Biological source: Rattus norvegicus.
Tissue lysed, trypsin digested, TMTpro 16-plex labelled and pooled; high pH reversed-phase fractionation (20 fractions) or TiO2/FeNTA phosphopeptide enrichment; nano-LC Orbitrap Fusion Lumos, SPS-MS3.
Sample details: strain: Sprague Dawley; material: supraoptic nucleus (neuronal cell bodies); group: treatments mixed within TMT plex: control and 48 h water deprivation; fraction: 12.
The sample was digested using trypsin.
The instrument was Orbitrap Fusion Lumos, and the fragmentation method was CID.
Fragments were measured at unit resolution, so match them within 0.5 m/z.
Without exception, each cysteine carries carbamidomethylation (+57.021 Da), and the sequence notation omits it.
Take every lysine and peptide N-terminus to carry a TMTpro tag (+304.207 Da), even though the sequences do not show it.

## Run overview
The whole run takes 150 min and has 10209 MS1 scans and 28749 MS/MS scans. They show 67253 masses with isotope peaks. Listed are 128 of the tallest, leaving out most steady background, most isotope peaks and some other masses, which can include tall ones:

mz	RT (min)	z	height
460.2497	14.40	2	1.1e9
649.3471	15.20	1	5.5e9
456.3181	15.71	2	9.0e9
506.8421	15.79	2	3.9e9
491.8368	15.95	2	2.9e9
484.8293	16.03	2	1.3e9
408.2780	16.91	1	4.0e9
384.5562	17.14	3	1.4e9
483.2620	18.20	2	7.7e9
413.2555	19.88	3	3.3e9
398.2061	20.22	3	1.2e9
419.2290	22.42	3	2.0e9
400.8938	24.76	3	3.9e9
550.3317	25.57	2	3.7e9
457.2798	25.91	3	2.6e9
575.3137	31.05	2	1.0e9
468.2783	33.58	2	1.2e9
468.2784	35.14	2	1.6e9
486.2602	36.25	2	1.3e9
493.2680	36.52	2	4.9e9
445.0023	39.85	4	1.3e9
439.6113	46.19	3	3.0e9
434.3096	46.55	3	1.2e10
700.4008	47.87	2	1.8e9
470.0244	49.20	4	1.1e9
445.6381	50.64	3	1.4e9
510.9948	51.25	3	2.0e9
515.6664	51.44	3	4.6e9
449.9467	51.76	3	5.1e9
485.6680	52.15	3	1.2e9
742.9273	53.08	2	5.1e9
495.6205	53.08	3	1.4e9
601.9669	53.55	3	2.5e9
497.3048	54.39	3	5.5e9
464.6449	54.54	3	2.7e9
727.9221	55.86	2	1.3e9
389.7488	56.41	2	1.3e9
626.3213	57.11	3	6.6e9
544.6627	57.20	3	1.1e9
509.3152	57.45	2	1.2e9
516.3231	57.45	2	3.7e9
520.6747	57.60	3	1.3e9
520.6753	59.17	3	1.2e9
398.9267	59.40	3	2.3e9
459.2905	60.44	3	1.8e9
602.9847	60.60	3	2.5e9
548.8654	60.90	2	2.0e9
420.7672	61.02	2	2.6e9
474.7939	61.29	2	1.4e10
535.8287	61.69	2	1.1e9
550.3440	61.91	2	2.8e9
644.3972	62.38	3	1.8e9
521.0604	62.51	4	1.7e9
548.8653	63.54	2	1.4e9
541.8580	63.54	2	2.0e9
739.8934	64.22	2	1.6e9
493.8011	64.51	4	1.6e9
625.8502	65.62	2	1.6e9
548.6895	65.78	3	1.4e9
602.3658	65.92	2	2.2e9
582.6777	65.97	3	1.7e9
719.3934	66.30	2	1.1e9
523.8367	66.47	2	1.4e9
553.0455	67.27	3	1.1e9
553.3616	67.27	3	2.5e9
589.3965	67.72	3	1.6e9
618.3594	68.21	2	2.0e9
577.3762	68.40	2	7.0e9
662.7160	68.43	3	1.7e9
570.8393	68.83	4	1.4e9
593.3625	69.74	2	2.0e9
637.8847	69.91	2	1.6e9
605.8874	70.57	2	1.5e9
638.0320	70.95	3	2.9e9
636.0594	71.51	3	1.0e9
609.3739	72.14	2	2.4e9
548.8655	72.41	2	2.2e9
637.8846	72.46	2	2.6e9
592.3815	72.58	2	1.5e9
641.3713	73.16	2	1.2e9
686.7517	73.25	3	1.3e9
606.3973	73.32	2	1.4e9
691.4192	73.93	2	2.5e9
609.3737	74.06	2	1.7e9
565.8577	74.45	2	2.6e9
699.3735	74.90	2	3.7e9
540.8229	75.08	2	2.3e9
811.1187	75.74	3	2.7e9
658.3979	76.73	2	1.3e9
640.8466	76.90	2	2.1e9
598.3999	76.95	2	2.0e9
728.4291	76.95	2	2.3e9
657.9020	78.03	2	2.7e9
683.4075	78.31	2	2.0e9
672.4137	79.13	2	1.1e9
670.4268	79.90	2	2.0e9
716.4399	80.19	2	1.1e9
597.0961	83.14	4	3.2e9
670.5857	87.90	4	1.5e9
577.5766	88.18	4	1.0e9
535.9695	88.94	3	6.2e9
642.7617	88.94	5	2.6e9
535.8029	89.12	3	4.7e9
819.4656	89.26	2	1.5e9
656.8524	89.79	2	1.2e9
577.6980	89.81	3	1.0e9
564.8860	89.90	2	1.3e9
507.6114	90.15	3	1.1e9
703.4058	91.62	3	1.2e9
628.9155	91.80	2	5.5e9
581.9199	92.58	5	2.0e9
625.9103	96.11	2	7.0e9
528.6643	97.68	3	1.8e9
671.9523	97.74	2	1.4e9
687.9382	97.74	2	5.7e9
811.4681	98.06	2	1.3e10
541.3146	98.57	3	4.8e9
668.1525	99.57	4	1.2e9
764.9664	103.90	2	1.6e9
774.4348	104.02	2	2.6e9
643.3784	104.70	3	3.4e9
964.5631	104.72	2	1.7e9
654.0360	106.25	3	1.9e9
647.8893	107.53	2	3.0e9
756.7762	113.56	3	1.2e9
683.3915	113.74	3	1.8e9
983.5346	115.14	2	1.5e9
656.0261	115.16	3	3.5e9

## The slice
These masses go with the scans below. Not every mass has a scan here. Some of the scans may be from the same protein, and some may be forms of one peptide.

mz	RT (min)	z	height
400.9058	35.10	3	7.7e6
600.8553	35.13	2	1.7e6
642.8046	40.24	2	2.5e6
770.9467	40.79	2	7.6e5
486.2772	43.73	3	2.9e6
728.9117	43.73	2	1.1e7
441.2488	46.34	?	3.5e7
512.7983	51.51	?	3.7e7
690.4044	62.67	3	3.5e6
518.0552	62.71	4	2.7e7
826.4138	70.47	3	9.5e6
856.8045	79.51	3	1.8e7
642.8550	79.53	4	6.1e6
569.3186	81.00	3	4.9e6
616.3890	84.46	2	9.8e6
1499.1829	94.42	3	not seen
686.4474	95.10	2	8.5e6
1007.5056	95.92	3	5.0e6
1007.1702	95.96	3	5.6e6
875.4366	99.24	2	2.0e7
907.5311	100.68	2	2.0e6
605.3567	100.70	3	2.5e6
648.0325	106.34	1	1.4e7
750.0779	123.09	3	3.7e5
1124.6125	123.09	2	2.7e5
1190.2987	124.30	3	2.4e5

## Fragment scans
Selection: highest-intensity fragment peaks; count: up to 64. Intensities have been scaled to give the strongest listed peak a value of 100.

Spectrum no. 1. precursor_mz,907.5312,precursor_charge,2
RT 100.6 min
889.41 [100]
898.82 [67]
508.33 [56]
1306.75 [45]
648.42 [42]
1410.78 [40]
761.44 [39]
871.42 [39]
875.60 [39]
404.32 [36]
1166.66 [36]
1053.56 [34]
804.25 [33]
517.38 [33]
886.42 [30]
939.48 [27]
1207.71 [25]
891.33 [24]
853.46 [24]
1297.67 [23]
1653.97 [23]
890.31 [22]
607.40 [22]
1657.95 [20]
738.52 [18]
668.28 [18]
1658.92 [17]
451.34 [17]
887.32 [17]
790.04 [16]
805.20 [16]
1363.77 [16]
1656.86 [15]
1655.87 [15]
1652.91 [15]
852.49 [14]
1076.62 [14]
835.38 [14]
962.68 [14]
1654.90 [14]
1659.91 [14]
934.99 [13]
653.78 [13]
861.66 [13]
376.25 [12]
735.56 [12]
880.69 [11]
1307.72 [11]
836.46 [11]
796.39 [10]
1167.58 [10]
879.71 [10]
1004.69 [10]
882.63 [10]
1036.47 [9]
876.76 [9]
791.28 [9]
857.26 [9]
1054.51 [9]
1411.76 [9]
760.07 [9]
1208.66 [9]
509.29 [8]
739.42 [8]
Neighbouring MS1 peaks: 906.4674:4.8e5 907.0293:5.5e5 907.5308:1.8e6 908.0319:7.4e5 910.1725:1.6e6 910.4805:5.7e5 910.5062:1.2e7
Annotated peaks: {"y1 +K": 451.34, "y2 +G": 508.33, "y3 +V": 607.40, "y4 +M": 738.52, "y5 +N": 852.49, "y6 +S": 939.48, "y7 +N": 1053.56, "y8 +L": 1166.66, "y9 +M": 1297.67, "y10 +L": 1410.78, "b1 +V": 404.32, "b2 +L": 517.38, "b3 +M": 648.42, "b4 +L": 761.44, "b5 +N": 875.60, "b6 +S": 962.68, "b7 +N": 1076.62, "b8 +M": 1207.71, "b9 +V": 1306.75, "b10 +G": 1363.77, "a1": 376.25, "precursor-H2O²⁺": 898.82, "y2+i": 509.29, "y4+i": 739.42, "b5+i": 876.76, "y7+i": 1054.51, "y8+i": 1167.58, "b8+i": 1208.66, "b9+i": 1307.72, "y10+i": 1411.76}
Assignment: VLMLNSNMVGK [high, 99%]
Protein: Gamma-aminobutyric acid receptor subunit gamma-1 (Gabrg1, P23574)

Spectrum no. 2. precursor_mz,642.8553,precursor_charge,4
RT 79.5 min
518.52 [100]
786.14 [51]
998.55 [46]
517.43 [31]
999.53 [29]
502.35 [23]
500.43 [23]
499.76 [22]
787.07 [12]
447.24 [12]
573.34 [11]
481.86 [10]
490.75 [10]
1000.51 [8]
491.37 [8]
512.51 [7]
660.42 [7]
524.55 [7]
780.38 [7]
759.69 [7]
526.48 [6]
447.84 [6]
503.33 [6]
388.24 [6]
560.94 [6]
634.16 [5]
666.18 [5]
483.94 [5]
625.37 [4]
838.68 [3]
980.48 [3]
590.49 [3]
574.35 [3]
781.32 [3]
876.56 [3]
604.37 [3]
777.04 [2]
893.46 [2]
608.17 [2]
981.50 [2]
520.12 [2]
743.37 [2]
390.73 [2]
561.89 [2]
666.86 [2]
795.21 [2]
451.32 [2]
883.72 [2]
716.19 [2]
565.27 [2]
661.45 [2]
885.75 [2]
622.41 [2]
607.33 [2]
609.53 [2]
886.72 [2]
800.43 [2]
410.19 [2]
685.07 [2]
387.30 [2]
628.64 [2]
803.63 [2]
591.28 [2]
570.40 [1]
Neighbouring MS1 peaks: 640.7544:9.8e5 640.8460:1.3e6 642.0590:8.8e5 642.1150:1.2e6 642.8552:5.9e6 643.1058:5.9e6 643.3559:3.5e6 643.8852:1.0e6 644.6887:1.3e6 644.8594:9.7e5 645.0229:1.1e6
Annotated peaks: {"y5": 573.34, "y7 +GL": 743.37, "y10²⁺ +PTG": 499.76, "y12²⁺ +SK": 759.69, "y14²⁺ +SA": 838.68, "b4": 780.38, "b5 +L": 893.46, "b5²⁺": 447.24, "b6 +S": 980.48, "b9²⁺ +ASK": 786.14, "y10-H2O²⁺ or b6²⁺": 490.75, "y10 or b14²⁺": 998.55, "y5+i": 574.35, "b4+i": 781.32, "b6+i": 981.50}
Assignment: MESQLSASKPTGGLPETAR [high, 99%]
Protein: Microtubule-actin cross-linking factor 1 (Macf1, D3ZHV2)

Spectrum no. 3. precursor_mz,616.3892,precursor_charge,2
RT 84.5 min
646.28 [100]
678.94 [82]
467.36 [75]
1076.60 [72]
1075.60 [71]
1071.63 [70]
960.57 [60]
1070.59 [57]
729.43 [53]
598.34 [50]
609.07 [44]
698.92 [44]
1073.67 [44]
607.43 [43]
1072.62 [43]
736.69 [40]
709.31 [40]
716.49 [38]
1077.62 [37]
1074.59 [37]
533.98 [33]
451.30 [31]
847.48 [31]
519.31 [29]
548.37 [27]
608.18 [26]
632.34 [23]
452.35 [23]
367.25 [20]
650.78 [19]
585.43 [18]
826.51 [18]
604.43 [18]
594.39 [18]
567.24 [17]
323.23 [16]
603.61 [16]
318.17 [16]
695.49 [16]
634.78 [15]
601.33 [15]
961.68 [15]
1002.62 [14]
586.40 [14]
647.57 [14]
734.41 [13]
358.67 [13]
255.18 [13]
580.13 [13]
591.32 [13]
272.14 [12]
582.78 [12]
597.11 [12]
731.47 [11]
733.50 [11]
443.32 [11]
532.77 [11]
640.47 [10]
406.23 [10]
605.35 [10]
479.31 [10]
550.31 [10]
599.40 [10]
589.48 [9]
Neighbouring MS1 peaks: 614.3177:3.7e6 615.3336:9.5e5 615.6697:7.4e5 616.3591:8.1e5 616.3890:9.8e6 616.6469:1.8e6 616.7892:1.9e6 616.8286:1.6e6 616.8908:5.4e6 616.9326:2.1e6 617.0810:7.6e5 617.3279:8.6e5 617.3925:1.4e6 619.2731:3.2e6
Annotated peaks: {"y2 +PR": 272.14, "y5 +SLL": 585.43, "y7 +QL": 826.51, "b1 +T": 406.23, "b3 +QL": 647.57, "b4 +S": 734.41, "b5 +L": 847.48, "b6 +L": 960.57, "y2-NH3": 255.18, "y3-H2O": 367.25, "precursor-H2O²⁺": 607.43, "b6+i": 961.68}
Assignment: TQLSLLPR [high, 99%]
Protein: Spliceosome associated factor 3, U4/U6 recycling protein (Sart3, D3ZAS8)

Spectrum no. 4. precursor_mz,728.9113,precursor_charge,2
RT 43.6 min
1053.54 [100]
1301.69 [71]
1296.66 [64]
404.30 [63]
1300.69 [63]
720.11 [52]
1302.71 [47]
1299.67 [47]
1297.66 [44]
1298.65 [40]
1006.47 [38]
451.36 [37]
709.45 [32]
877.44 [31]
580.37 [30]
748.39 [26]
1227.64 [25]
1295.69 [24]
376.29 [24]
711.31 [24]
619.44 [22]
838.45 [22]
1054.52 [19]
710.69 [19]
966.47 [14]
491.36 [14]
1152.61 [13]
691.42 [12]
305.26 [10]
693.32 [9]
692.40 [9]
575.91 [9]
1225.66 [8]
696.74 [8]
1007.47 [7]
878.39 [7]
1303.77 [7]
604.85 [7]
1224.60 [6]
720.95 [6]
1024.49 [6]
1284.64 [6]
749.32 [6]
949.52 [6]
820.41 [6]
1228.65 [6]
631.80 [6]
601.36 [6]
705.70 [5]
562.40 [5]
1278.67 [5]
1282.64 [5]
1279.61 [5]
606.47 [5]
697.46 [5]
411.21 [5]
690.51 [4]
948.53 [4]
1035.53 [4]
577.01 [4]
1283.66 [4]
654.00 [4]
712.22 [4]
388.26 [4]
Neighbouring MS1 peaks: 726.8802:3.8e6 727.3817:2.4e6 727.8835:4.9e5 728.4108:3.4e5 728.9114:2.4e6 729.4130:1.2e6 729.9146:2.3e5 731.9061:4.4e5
Annotated peaks: {"y1 +K": 451.36, "y2 +E": 580.37, "y3 +E": 709.45, "y4 +E": 838.45, "y5 +Q": 966.47, "y6 +S": 1053.54, "b1 +V": 404.30, "b2 +S": 491.36, "b3 +Q": 619.44, "b4 +E": 748.39, "b5 +E": 877.44, "b6 +E": 1006.47, "y2-H2O": 562.40, "y3-H2O": 691.42, "y4-H2O": 820.41, "y5-H2O": 948.53, "y5-NH3": 949.52, "y6-H2O": 1035.53, "b3-H2O": 601.36, "a1": 376.29, "precursor-H2O²⁺": 720.11, "b4+i": 749.32, "b5+i": 878.39, "b6+i": 1007.47, "y6+i": 1054.52}
Assignment: VSQEEEK [high, 99%]
Protein: Nexilin (Nexn, Q9Z2J4)

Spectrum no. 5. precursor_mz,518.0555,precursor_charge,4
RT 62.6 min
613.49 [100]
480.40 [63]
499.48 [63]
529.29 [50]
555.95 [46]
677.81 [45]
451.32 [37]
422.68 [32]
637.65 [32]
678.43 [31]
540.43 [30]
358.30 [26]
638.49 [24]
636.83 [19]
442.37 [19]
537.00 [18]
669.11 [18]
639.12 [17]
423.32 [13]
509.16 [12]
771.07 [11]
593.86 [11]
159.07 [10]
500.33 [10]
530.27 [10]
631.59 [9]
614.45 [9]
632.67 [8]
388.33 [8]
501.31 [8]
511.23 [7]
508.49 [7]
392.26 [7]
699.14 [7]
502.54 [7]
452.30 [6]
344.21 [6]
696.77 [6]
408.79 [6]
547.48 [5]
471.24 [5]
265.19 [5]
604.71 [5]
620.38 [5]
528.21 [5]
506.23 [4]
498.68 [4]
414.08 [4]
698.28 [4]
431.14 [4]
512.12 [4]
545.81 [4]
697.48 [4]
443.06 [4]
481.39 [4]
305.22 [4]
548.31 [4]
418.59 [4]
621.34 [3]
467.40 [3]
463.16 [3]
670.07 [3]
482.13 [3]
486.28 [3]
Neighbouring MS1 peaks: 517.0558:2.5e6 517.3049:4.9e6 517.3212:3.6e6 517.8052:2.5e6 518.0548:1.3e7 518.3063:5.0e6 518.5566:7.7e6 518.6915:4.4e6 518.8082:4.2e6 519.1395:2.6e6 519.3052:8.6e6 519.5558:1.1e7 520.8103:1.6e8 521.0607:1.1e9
Annotated peaks: {"y1 +K": 451.32, "y2²⁺ +K": 442.37, "y3²⁺ +N": 499.48, "y4²⁺ +L": 555.95, "y5²⁺ +D": 613.49, "y6²⁺ +E": 677.81, "y7²⁺ +W": 771.07, "b1 +S": 392.26, "b2 +H": 529.29, "b3²⁺ +W": 358.30, "b4²⁺ +E": 422.68, "b5²⁺ +D": 480.40, "b6²⁺ +L": 537.00, "b7²⁺ +N": 593.86, "b8³⁺ +K": 540.43, "y6-H2O²⁺": 669.11, "imm W": 159.07, "y1+i": 452.30, "b2+i": 530.27}
Assignment: SHWEDLNKK [high, 99%]
Protein: Microtubule-actin cross-linking factor 1 (Macf1, D3ZHV2)

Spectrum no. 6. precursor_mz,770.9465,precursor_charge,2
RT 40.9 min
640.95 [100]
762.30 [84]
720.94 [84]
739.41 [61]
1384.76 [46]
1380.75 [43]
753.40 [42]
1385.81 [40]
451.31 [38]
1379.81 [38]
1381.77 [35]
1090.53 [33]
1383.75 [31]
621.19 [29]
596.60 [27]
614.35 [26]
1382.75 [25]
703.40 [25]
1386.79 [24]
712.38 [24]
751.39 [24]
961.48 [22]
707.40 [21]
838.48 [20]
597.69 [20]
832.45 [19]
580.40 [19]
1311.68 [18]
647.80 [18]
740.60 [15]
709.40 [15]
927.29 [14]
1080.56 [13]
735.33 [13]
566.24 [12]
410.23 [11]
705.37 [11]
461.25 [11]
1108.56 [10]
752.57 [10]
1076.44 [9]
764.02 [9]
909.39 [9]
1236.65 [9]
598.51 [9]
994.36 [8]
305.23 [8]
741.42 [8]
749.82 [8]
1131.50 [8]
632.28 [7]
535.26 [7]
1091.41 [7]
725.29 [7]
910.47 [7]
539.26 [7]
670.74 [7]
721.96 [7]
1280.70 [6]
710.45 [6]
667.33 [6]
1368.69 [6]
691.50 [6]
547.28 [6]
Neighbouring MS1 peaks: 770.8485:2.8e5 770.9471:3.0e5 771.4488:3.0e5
Annotated peaks: {"y1 +K": 451.31, "y2 +E": 580.40, "y3 +E": 709.40, "y4 +E": 838.48, "y6 +LE": 1080.56, "b1 +R": 461.25, "b3 +LE": 703.40, "b4 +E": 832.45, "b5 +E": 961.48, "b6 +E": 1090.53, "y3-H2O": 691.50, "precursor-H2O²⁺": 762.30, "y3+i": 710.45, "b6+i": 1091.41}
Assignment: RLEEEEK [medium, 65%] or RELEEEK [very low, 25%]
Different peptides fit this precursor.
Protein: Microtubule-actin cross-linking factor 1 (Macf1, D3ZHV2) (or a close relative), if the peptide is right

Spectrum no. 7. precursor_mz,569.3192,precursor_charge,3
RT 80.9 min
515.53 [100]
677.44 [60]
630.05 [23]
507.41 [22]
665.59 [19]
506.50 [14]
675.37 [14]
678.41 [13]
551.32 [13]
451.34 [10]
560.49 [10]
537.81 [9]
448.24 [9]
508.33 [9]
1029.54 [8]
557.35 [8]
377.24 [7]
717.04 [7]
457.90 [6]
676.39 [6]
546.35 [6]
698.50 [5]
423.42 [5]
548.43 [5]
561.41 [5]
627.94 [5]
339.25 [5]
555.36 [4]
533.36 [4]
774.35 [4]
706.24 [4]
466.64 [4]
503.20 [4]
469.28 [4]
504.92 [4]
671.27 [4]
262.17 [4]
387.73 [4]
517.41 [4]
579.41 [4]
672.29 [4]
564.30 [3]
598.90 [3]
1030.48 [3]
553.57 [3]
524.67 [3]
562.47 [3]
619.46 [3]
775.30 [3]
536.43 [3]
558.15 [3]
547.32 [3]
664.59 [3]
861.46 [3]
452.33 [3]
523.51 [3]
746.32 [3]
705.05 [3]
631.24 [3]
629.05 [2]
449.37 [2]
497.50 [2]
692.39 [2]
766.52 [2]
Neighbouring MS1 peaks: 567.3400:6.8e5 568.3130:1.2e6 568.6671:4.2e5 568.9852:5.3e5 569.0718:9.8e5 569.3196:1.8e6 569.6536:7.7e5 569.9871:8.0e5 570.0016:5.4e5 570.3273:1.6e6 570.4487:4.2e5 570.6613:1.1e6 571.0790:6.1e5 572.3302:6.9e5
Annotated peaks: {"y2 +SR": 262.17, "y3 +D": 377.24, "y4 +A": 448.24, "y6 +NL": 675.37, "y8 +SV": 861.46, "y10 +PA": 1029.54, "y10²⁺": 515.53, "b4": 677.44, "b10²⁺": 630.05, "b11²⁺ +A": 665.59, "y10-H2O²⁺": 506.50, "b3-H2O": 546.35, "b8-H2O²⁺": 507.41, "a3": 536.43, "y4+i": 449.37, "y6+i": 676.39, "b4+i": 678.41, "y10+i": 1030.48}
Assignment: TSAIPASVNLADSR [high, 99%]
Protein: Serine/arginine repetitive matrix 2 (Srrm2, A0A8I6A2Y2)

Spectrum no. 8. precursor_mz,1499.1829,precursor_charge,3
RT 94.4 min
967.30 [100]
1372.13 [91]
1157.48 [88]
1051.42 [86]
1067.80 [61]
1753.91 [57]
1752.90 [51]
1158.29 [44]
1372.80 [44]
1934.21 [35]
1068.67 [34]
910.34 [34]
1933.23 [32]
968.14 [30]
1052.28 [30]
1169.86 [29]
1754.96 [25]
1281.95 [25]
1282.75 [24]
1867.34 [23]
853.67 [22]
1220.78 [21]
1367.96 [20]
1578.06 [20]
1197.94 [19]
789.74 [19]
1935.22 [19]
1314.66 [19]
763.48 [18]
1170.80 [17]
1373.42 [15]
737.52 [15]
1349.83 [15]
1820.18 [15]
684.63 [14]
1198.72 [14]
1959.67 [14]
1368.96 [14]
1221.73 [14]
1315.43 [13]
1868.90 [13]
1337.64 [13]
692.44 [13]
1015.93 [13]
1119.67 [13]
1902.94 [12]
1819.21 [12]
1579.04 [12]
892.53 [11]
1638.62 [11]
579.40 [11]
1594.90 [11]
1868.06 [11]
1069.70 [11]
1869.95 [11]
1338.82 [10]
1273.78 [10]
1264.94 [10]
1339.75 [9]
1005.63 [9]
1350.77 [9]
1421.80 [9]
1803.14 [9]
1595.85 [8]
Annotated peaks: {"y2 +QK": 579.40, "y3 +L": 692.44, "y4 +A": 763.48, "y5 +E": 892.53, "y6 +L": 1005.63, "y7 +N": 1119.67, "y8 +T": 1220.78, "y9 +E": 1349.83, "y12 +SSA": 1594.90, "y14 +GT": 1752.90, "y15 +N[Deamidated]": 1868.06, "y21²⁺": 1197.94, "y23²⁺ +PA": 1281.95, "b1 +K": 737.52, "b2 +K": 1169.86, "b4 +PT": 1367.96, "b4²⁺": 684.63, "b6 +PI": 1578.06, "b6²⁺": 789.74, "b7²⁺ +Q": 853.67, "b8 +L": 1819.21, "b8²⁺": 910.34, "b9 +N": 1933.23, "b9²⁺": 967.30, "b10²⁺ +P": 1015.93, "b11²⁺ +A": 1051.42, "b13²⁺ +PD": 1157.48, "b16²⁺ +GSA": 1264.94, "b17²⁺ +V": 1314.66, "b18²⁺ +N[Deamidated]": 1372.13, "b2+i": 1170.80, "y8+i": 1221.73, "y9+i": 1350.77, "b4+i": 1368.96, "b6+i": 1579.04, "y12+i": 1595.85, "y14+i": 1753.91, "b8+i": 1820.18, "y15+i": 1868.90, "b9+i": 1934.21}
Assignment: KKPTPIQLNPAPDGSAVN[Deamidated]GTSSAETNLEALQK selected as M+1 [fairly high, 85%]
Protein: Dual specificity mitogen-activated protein kinase kinase 1 (Map2k1, Q01986)

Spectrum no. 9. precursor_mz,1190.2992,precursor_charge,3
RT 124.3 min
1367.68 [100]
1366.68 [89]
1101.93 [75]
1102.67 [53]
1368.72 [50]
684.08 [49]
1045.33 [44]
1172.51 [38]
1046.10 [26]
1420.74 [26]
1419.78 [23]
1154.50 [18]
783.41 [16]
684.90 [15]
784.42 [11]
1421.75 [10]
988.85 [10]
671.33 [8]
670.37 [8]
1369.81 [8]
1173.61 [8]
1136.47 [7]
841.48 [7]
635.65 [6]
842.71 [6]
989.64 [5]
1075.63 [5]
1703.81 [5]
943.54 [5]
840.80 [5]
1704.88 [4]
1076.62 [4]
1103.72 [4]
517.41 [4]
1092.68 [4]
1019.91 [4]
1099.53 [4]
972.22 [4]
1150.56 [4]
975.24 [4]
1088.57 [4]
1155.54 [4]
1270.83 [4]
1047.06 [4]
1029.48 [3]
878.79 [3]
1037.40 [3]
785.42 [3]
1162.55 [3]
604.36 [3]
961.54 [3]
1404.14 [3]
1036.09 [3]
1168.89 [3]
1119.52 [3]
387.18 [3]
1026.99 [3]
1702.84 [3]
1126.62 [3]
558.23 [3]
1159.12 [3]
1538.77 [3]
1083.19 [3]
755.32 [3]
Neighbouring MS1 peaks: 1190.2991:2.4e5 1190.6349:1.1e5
Annotated peaks: {"y9": 961.54, "y11 +PN": 1172.51, "y13 +PP": 1366.68, "y13²⁺": 684.08, "b2 +VI": 517.41, "b3 +S": 604.36, "b8": 1102.67, "b11 +AM[Oxidation]V": 1419.78, "b14 +PSV": 1702.84, "b16²⁺ +CL": 988.85, "b17²⁺ +L": 1045.33, "b18²⁺ +I": 1101.93, "y9-H2O": 943.54, "y11-H2O": 1154.50, "b6-H2O": 841.48, "b17-H2O²⁺": 1036.09, "b18-H2O²⁺": 1092.68, "b8+i": 1103.72, "b11+i": 1420.74}
Assignment: VISPTGNEAM[Oxidation]VPSVCLLIPPPNTEAIDVASR selected as M+1 [medium, 75%] or VISPTGN[Deamidated]EAM[Oxidation]VPSVCLLIPPPNTEAIDVASR [very low, 5%]
Either deamidation, or the instrument picked a heavier isotope.
Protein: Microtubule-actin cross-linking factor 1 (Macf1, D3ZHV2)

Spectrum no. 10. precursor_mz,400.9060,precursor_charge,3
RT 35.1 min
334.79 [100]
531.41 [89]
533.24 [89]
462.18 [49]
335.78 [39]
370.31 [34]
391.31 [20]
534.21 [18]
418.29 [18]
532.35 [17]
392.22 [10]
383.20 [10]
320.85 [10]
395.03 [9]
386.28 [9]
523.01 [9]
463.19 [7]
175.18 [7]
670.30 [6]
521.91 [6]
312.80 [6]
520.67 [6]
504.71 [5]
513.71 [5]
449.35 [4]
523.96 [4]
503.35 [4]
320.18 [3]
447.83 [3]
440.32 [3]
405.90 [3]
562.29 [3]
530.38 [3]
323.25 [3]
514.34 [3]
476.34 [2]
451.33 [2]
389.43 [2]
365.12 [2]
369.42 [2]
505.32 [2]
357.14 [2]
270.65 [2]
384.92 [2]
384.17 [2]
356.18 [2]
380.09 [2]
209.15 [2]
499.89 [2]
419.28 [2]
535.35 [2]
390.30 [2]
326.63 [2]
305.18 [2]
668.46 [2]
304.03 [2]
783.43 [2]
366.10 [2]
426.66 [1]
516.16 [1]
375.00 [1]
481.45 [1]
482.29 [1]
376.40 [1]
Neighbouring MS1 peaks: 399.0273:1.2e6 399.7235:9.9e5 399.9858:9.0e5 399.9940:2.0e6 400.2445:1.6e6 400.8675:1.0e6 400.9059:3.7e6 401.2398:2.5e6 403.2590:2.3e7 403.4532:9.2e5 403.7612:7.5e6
Annotated peaks: {"y1 +R": 175.18, "y3 +SE": 391.31, "y4 +A": 462.18, "y5 +A": 533.24, "y6 +H": 670.30, "y7 +I": 783.43, "b1 +L": 418.29, "b2 +I": 531.41, "b3²⁺ +H": 334.79, "b4²⁺ +A": 370.31, "b5²⁺ +A": 405.90, "b6²⁺ +S": 449.35, "b7²⁺ +E": 513.71, "y7-H2O²⁺": 383.20, "a2": 503.35, "precursor-H2O³⁺": 395.03, "b1+i": 419.28, "y4+i": 463.19, "b2+i": 532.35, "y5+i": 534.21}
Assignment: LIHAASER [high, 99%]
Protein: Ubiquitin-associated domain-containing protein 1 (Ubac1, Q5XIR9)

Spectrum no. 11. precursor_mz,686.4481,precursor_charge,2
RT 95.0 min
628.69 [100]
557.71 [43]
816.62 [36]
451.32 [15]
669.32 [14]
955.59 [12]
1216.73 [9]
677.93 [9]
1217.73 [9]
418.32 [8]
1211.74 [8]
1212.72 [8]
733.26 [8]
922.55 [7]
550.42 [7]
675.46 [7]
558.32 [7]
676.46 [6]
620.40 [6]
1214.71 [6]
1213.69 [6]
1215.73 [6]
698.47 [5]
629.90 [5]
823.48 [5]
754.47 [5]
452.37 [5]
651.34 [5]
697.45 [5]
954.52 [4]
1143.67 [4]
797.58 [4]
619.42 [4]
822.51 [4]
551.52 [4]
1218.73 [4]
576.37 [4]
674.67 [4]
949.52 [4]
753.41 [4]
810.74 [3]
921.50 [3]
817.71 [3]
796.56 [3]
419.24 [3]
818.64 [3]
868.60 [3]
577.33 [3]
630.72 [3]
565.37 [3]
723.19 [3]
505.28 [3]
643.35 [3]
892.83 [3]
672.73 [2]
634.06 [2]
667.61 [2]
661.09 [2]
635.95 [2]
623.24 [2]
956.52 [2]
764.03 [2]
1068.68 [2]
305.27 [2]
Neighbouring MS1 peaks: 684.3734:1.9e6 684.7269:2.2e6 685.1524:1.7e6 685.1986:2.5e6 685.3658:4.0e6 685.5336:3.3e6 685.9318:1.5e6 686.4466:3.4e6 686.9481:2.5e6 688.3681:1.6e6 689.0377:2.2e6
Annotated peaks: {"y1 +K": 451.32, "y2 +V": 550.42, "y3 +F": 697.45, "y4 +V": 796.56, "y6 +SA": 954.52, "b1 +L": 418.32, "b2 +S": 505.28, "b3 +A": 576.37, "b4 +V": 675.46, "b5 +F": 822.51, "b6 +V": 921.50, "b3-H2O": 558.32, "b1+i": 419.24, "y1+i": 452.37}
Assignment: LSAVFVK [fairly high, 90%]
Protein: Microtubule-actin cross-linking factor 1 (Macf1, D3ZHV2)

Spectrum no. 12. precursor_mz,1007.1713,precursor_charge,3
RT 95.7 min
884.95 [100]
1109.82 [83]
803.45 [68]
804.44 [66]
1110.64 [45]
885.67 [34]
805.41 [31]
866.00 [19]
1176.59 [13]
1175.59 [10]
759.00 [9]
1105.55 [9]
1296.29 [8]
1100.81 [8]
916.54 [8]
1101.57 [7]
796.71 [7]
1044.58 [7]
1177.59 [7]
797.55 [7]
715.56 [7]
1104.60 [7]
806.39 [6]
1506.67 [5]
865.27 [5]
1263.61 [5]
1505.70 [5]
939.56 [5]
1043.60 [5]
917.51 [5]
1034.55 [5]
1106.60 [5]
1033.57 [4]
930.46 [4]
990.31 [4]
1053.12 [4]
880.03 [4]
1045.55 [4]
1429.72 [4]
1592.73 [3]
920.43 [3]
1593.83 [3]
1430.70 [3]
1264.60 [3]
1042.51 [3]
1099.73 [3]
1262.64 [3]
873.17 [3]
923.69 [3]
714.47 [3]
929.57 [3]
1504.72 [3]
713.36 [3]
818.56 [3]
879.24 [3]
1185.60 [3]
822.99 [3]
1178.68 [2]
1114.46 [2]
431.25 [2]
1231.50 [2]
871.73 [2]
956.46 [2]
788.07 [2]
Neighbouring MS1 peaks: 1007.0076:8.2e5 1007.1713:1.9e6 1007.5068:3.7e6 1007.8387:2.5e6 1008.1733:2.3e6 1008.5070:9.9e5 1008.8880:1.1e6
Annotated peaks: {"y3 +QQR": 431.25, "y6 +PQF": 803.45, "y7 +I": 916.54, "y8 +Q": 1044.58, "b5": 920.43, "b6 +L": 1033.57, "b7 +A": 1104.60, "b8 +A": 1175.59, "b9 +S": 1262.64, "b12 +GGQ": 1504.72, "b18-H2O²⁺": 1043.60, "y7+i": 917.51, "y8+i": 1045.55}
Assignment: EVEEELAASGGQSPTGEQIPQFQQR [fairly high, 90%]
Protein: Microtubule-actin cross-linking factor 1 (Macf1, D3ZHV2)

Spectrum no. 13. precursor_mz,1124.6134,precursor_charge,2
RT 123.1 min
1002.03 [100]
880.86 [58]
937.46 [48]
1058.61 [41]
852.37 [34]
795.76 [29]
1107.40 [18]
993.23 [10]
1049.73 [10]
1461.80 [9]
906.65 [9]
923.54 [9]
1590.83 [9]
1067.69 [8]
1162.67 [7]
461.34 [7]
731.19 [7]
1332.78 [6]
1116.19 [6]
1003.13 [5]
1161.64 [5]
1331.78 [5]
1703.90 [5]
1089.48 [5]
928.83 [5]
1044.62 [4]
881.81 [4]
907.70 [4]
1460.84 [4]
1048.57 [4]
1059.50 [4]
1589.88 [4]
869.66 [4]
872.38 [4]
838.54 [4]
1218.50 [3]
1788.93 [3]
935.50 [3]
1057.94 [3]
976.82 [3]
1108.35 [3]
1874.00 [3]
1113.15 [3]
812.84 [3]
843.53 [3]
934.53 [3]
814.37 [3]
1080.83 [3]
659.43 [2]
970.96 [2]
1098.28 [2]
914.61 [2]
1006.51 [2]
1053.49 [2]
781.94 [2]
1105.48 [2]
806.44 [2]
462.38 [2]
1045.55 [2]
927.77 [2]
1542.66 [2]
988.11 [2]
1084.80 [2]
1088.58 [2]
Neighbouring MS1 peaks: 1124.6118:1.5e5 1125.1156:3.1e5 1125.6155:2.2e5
Annotated peaks: {"y6": 659.43, "b1 +R": 461.34, "b4 +PFT": 806.44, "b5 +Q": 934.53, "b6 +N": 1048.57, "b7 +L": 1161.64, "b8 +G": 1218.50, "b9 +L": 1331.78, "b10 +E": 1460.84, "b11 +E": 1589.88, "b11²⁺": 795.76, "b12²⁺ +L": 852.37, "b13²⁺ +G": 880.86, "b14²⁺ +I": 937.46, "b15²⁺ +E": 1002.03, "a5": 906.65, "b1+i": 462.38}
Assignment: RPFTQNLGLEELGIELD [high, 99%]
Protein: Dihydrolipoyl dehydrogenase, mitochondrial (Dld, Q6P6R2)

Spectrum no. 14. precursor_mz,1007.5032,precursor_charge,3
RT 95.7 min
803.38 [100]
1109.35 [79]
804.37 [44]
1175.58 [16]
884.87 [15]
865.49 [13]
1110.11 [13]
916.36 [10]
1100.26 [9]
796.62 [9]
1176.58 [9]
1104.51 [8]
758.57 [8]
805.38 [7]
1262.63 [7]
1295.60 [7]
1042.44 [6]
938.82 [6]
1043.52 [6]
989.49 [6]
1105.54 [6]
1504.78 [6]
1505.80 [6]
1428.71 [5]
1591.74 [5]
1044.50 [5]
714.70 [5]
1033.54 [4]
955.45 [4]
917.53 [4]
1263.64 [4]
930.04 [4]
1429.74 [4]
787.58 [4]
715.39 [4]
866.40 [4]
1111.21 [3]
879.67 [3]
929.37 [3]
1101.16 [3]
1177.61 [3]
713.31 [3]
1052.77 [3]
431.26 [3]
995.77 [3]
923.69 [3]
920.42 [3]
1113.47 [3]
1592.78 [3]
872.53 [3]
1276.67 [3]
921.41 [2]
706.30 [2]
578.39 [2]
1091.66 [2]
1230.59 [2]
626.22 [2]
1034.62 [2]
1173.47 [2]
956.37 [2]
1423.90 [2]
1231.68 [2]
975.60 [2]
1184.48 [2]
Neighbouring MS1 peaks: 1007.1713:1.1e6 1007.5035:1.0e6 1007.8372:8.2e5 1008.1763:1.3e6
Annotated peaks: {"y3 +QQR": 431.26, "y5 +QF": 706.30, "y6 +P": 803.38, "y7 +I": 916.36, "y9 +EQ": 1173.47, "y10 +G": 1230.59, "y12 +PT": 1428.71, "y13²⁺ +S": 758.57, "b5": 920.42, "b6 +L": 1033.54, "b7 +A": 1104.51, "b8 +A": 1175.58, "b9 +S": 1262.63, "b12 +GGQ": 1504.78, "b13 +S": 1591.74, "b13²⁺": 796.62, "b19²⁺": 1109.35, "b19-H2O²⁺": 1100.26, "y6+i": 804.37, "y7+i": 917.53, "b6+i": 1034.62, "b7+i": 1105.54, "b8+i": 1176.58, "y10+i": 1231.68, "b9+i": 1263.64, "y12+i": 1429.74, "b12+i": 1505.80, "b13+i": 1592.78}
Assignment: EVEEELAASGGQSPTGEQIPQFQQR selected as M+1 [fairly high, 85%] or EVEEELAASGGQ[Deamidated]SPTGEQIPQFQQR [very low, 5%]
Protein: Microtubule-actin cross-linking factor 1 (Macf1, D3ZHV2)

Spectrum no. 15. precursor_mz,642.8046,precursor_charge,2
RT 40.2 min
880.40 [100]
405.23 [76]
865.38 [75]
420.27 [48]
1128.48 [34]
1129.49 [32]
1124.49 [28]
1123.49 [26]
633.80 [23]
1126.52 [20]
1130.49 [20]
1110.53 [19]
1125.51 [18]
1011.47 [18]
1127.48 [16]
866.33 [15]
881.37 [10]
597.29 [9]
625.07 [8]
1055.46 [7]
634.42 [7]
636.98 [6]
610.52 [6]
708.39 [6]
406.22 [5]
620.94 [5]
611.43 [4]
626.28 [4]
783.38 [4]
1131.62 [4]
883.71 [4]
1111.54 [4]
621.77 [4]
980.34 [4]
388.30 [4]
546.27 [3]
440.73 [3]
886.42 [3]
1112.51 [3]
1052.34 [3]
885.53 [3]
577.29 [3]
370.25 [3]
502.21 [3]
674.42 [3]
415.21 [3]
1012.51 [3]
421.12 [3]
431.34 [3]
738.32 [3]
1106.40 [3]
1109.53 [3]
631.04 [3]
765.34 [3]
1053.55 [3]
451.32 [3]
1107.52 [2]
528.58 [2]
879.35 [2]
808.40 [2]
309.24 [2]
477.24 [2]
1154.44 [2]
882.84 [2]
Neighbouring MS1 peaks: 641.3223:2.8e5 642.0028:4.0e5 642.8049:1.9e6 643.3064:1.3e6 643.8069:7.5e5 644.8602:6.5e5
Annotated peaks: {"y3 +MVR": 405.23, "y5 +GD": 577.29, "y7 +CA": 808.40, "y8 +G": 865.38, "b1 +D": 420.27, "b2 +G": 477.24, "b4 +CA": 708.39, "b5 +G": 765.34, "b6 +D": 880.40, "b7 +M": 1011.47, "b8 +V": 1110.53, "y3-NH3": 388.30, "y4-H2O": 502.21, "precursor-H2O²⁺": 633.80, "y3+i": 406.22, "b1+i": 421.12, "y8+i": 866.33, "b6+i": 881.37, "b7+i": 1012.51, "b8+i": 1111.54}
Assignment: DGCAGDMVR [high, 99%]
Protein: RING-type E3 ubiquitin transferase (Dzip3, D4A1V8)

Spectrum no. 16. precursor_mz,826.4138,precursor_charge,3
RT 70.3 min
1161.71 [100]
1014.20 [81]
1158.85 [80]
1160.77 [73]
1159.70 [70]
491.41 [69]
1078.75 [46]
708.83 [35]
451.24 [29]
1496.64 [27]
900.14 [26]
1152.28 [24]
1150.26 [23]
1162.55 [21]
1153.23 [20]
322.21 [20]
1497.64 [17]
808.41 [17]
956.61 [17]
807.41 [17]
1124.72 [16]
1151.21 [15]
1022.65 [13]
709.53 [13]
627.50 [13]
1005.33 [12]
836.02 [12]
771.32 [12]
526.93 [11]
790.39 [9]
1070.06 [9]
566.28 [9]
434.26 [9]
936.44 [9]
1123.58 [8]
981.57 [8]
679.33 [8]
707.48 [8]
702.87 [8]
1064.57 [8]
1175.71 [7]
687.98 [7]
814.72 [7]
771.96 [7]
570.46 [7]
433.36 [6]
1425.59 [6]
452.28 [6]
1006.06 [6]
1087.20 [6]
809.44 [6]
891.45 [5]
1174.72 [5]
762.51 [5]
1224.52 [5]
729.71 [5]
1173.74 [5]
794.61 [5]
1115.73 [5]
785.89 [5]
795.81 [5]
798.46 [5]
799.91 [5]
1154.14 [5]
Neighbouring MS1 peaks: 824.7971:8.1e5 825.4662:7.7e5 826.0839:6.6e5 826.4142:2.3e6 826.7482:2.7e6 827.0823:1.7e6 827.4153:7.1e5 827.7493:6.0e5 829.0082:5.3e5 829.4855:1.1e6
Annotated peaks: {"y2 +FR": 322.21, "y3 +E": 451.24, "y4 +D": 566.28, "y5 +L": 679.33, "y6 +Q": 807.41, "y7 +E": 936.44, "y8 +Q": 1064.57, "y9 +C": 1224.52, "y11 +SN": 1425.59, "y12 +A": 1496.64, "y14²⁺ +KD": 1022.65, "b3 +EKD": 981.57, "b3²⁺": 491.41, "b4²⁺ +A": 526.93, "b5²⁺ +S": 570.46, "b6²⁺ +N": 627.50, "b7²⁺ +C": 707.48, "b8²⁺ +Q": 771.32, "b9²⁺ +E": 836.02, "b10²⁺ +Q": 900.14, "b11²⁺ +L": 956.61, "b12²⁺ +D": 1014.20, "b13²⁺ +E": 1078.75, "b14²⁺ +F": 1152.28, "y3-H2O": 433.36, "y6-NH3": 790.39, "b8-H2O²⁺": 762.51, "b1 or y3-NH3": 434.26, "y3+i": 452.28, "y12+i": 1497.64}
Assignment: EKDASNCQEQLDEFR [high, 99%]
Protein: Microtubule-actin cross-linking factor 1 (Macf1, D3ZHV2)

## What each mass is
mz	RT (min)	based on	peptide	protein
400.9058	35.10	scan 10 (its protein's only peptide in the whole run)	LIHAASER	Ubac1 (rests on one peptide)
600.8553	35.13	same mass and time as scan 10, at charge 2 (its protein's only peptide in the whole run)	LIHAASER	Ubac1 (rests on one peptide)
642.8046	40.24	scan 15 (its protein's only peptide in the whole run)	DGCAGDMVR	Dzip3 (rests on one peptide)
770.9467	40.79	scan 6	RLEEEEK (uncertain)	Macf1 (or a close relative), if the peptide is right
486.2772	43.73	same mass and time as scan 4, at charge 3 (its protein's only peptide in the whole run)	VSQEEEK	Nexn (rests on one peptide)
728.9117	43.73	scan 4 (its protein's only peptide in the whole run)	VSQEEEK	Nexn (rests on one peptide)
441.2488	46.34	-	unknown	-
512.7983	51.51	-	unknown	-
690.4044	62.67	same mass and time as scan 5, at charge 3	SHWEDLNKK	Macf1
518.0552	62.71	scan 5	SHWEDLNKK	Macf1
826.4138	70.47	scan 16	EKDASNCQEQLDEFR	Macf1
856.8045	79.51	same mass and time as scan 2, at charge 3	MESQLSASKPTGGLPETAR	Macf1
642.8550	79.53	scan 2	MESQLSASKPTGGLPETAR	Macf1
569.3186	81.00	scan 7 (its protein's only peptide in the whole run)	TSAIPASVNLADSR	Srrm2 (rests on one peptide)
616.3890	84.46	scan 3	TQLSLLPR	Sart3
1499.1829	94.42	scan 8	KKPTPIQLNPAPDGSAVN[Deamidated]GTSSAETNLEALQK selected as M+1	Map2k1
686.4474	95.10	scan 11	LSAVFVK	Macf1
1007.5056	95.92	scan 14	EVEEELAASGGQSPTGEQIPQFQQR selected as M+1 (modification uncertain)	Macf1
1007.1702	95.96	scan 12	EVEEELAASGGQSPTGEQIPQFQQR	Macf1
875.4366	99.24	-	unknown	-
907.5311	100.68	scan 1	VLMLNSNMVGK	Gabrg1
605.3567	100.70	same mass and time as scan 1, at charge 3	VLMLNSNMVGK	Gabrg1
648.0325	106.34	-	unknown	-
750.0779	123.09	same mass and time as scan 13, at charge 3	RPFTQNLGLEELGIELD	Dld
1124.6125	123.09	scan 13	RPFTQNLGLEELGIELD	Dld
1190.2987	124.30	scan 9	VISPTGNEAM[Oxidation]VPSVCLLIPPPNTEAIDVASR selected as M+1 (uncertain)	Macf1

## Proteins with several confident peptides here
- Scans 2, 5, 9, 11, 12, 14 and 16: 6 peptides of Microtubule-actin cross-linking factor 1 (Macf1, D3ZHV2). These scans cover residues 905-935, 2252-2266, 2820-2828, 3518-3524, 3622-3646 and 4393-4411 of its 5430 residues. Scan 6 may belong here too.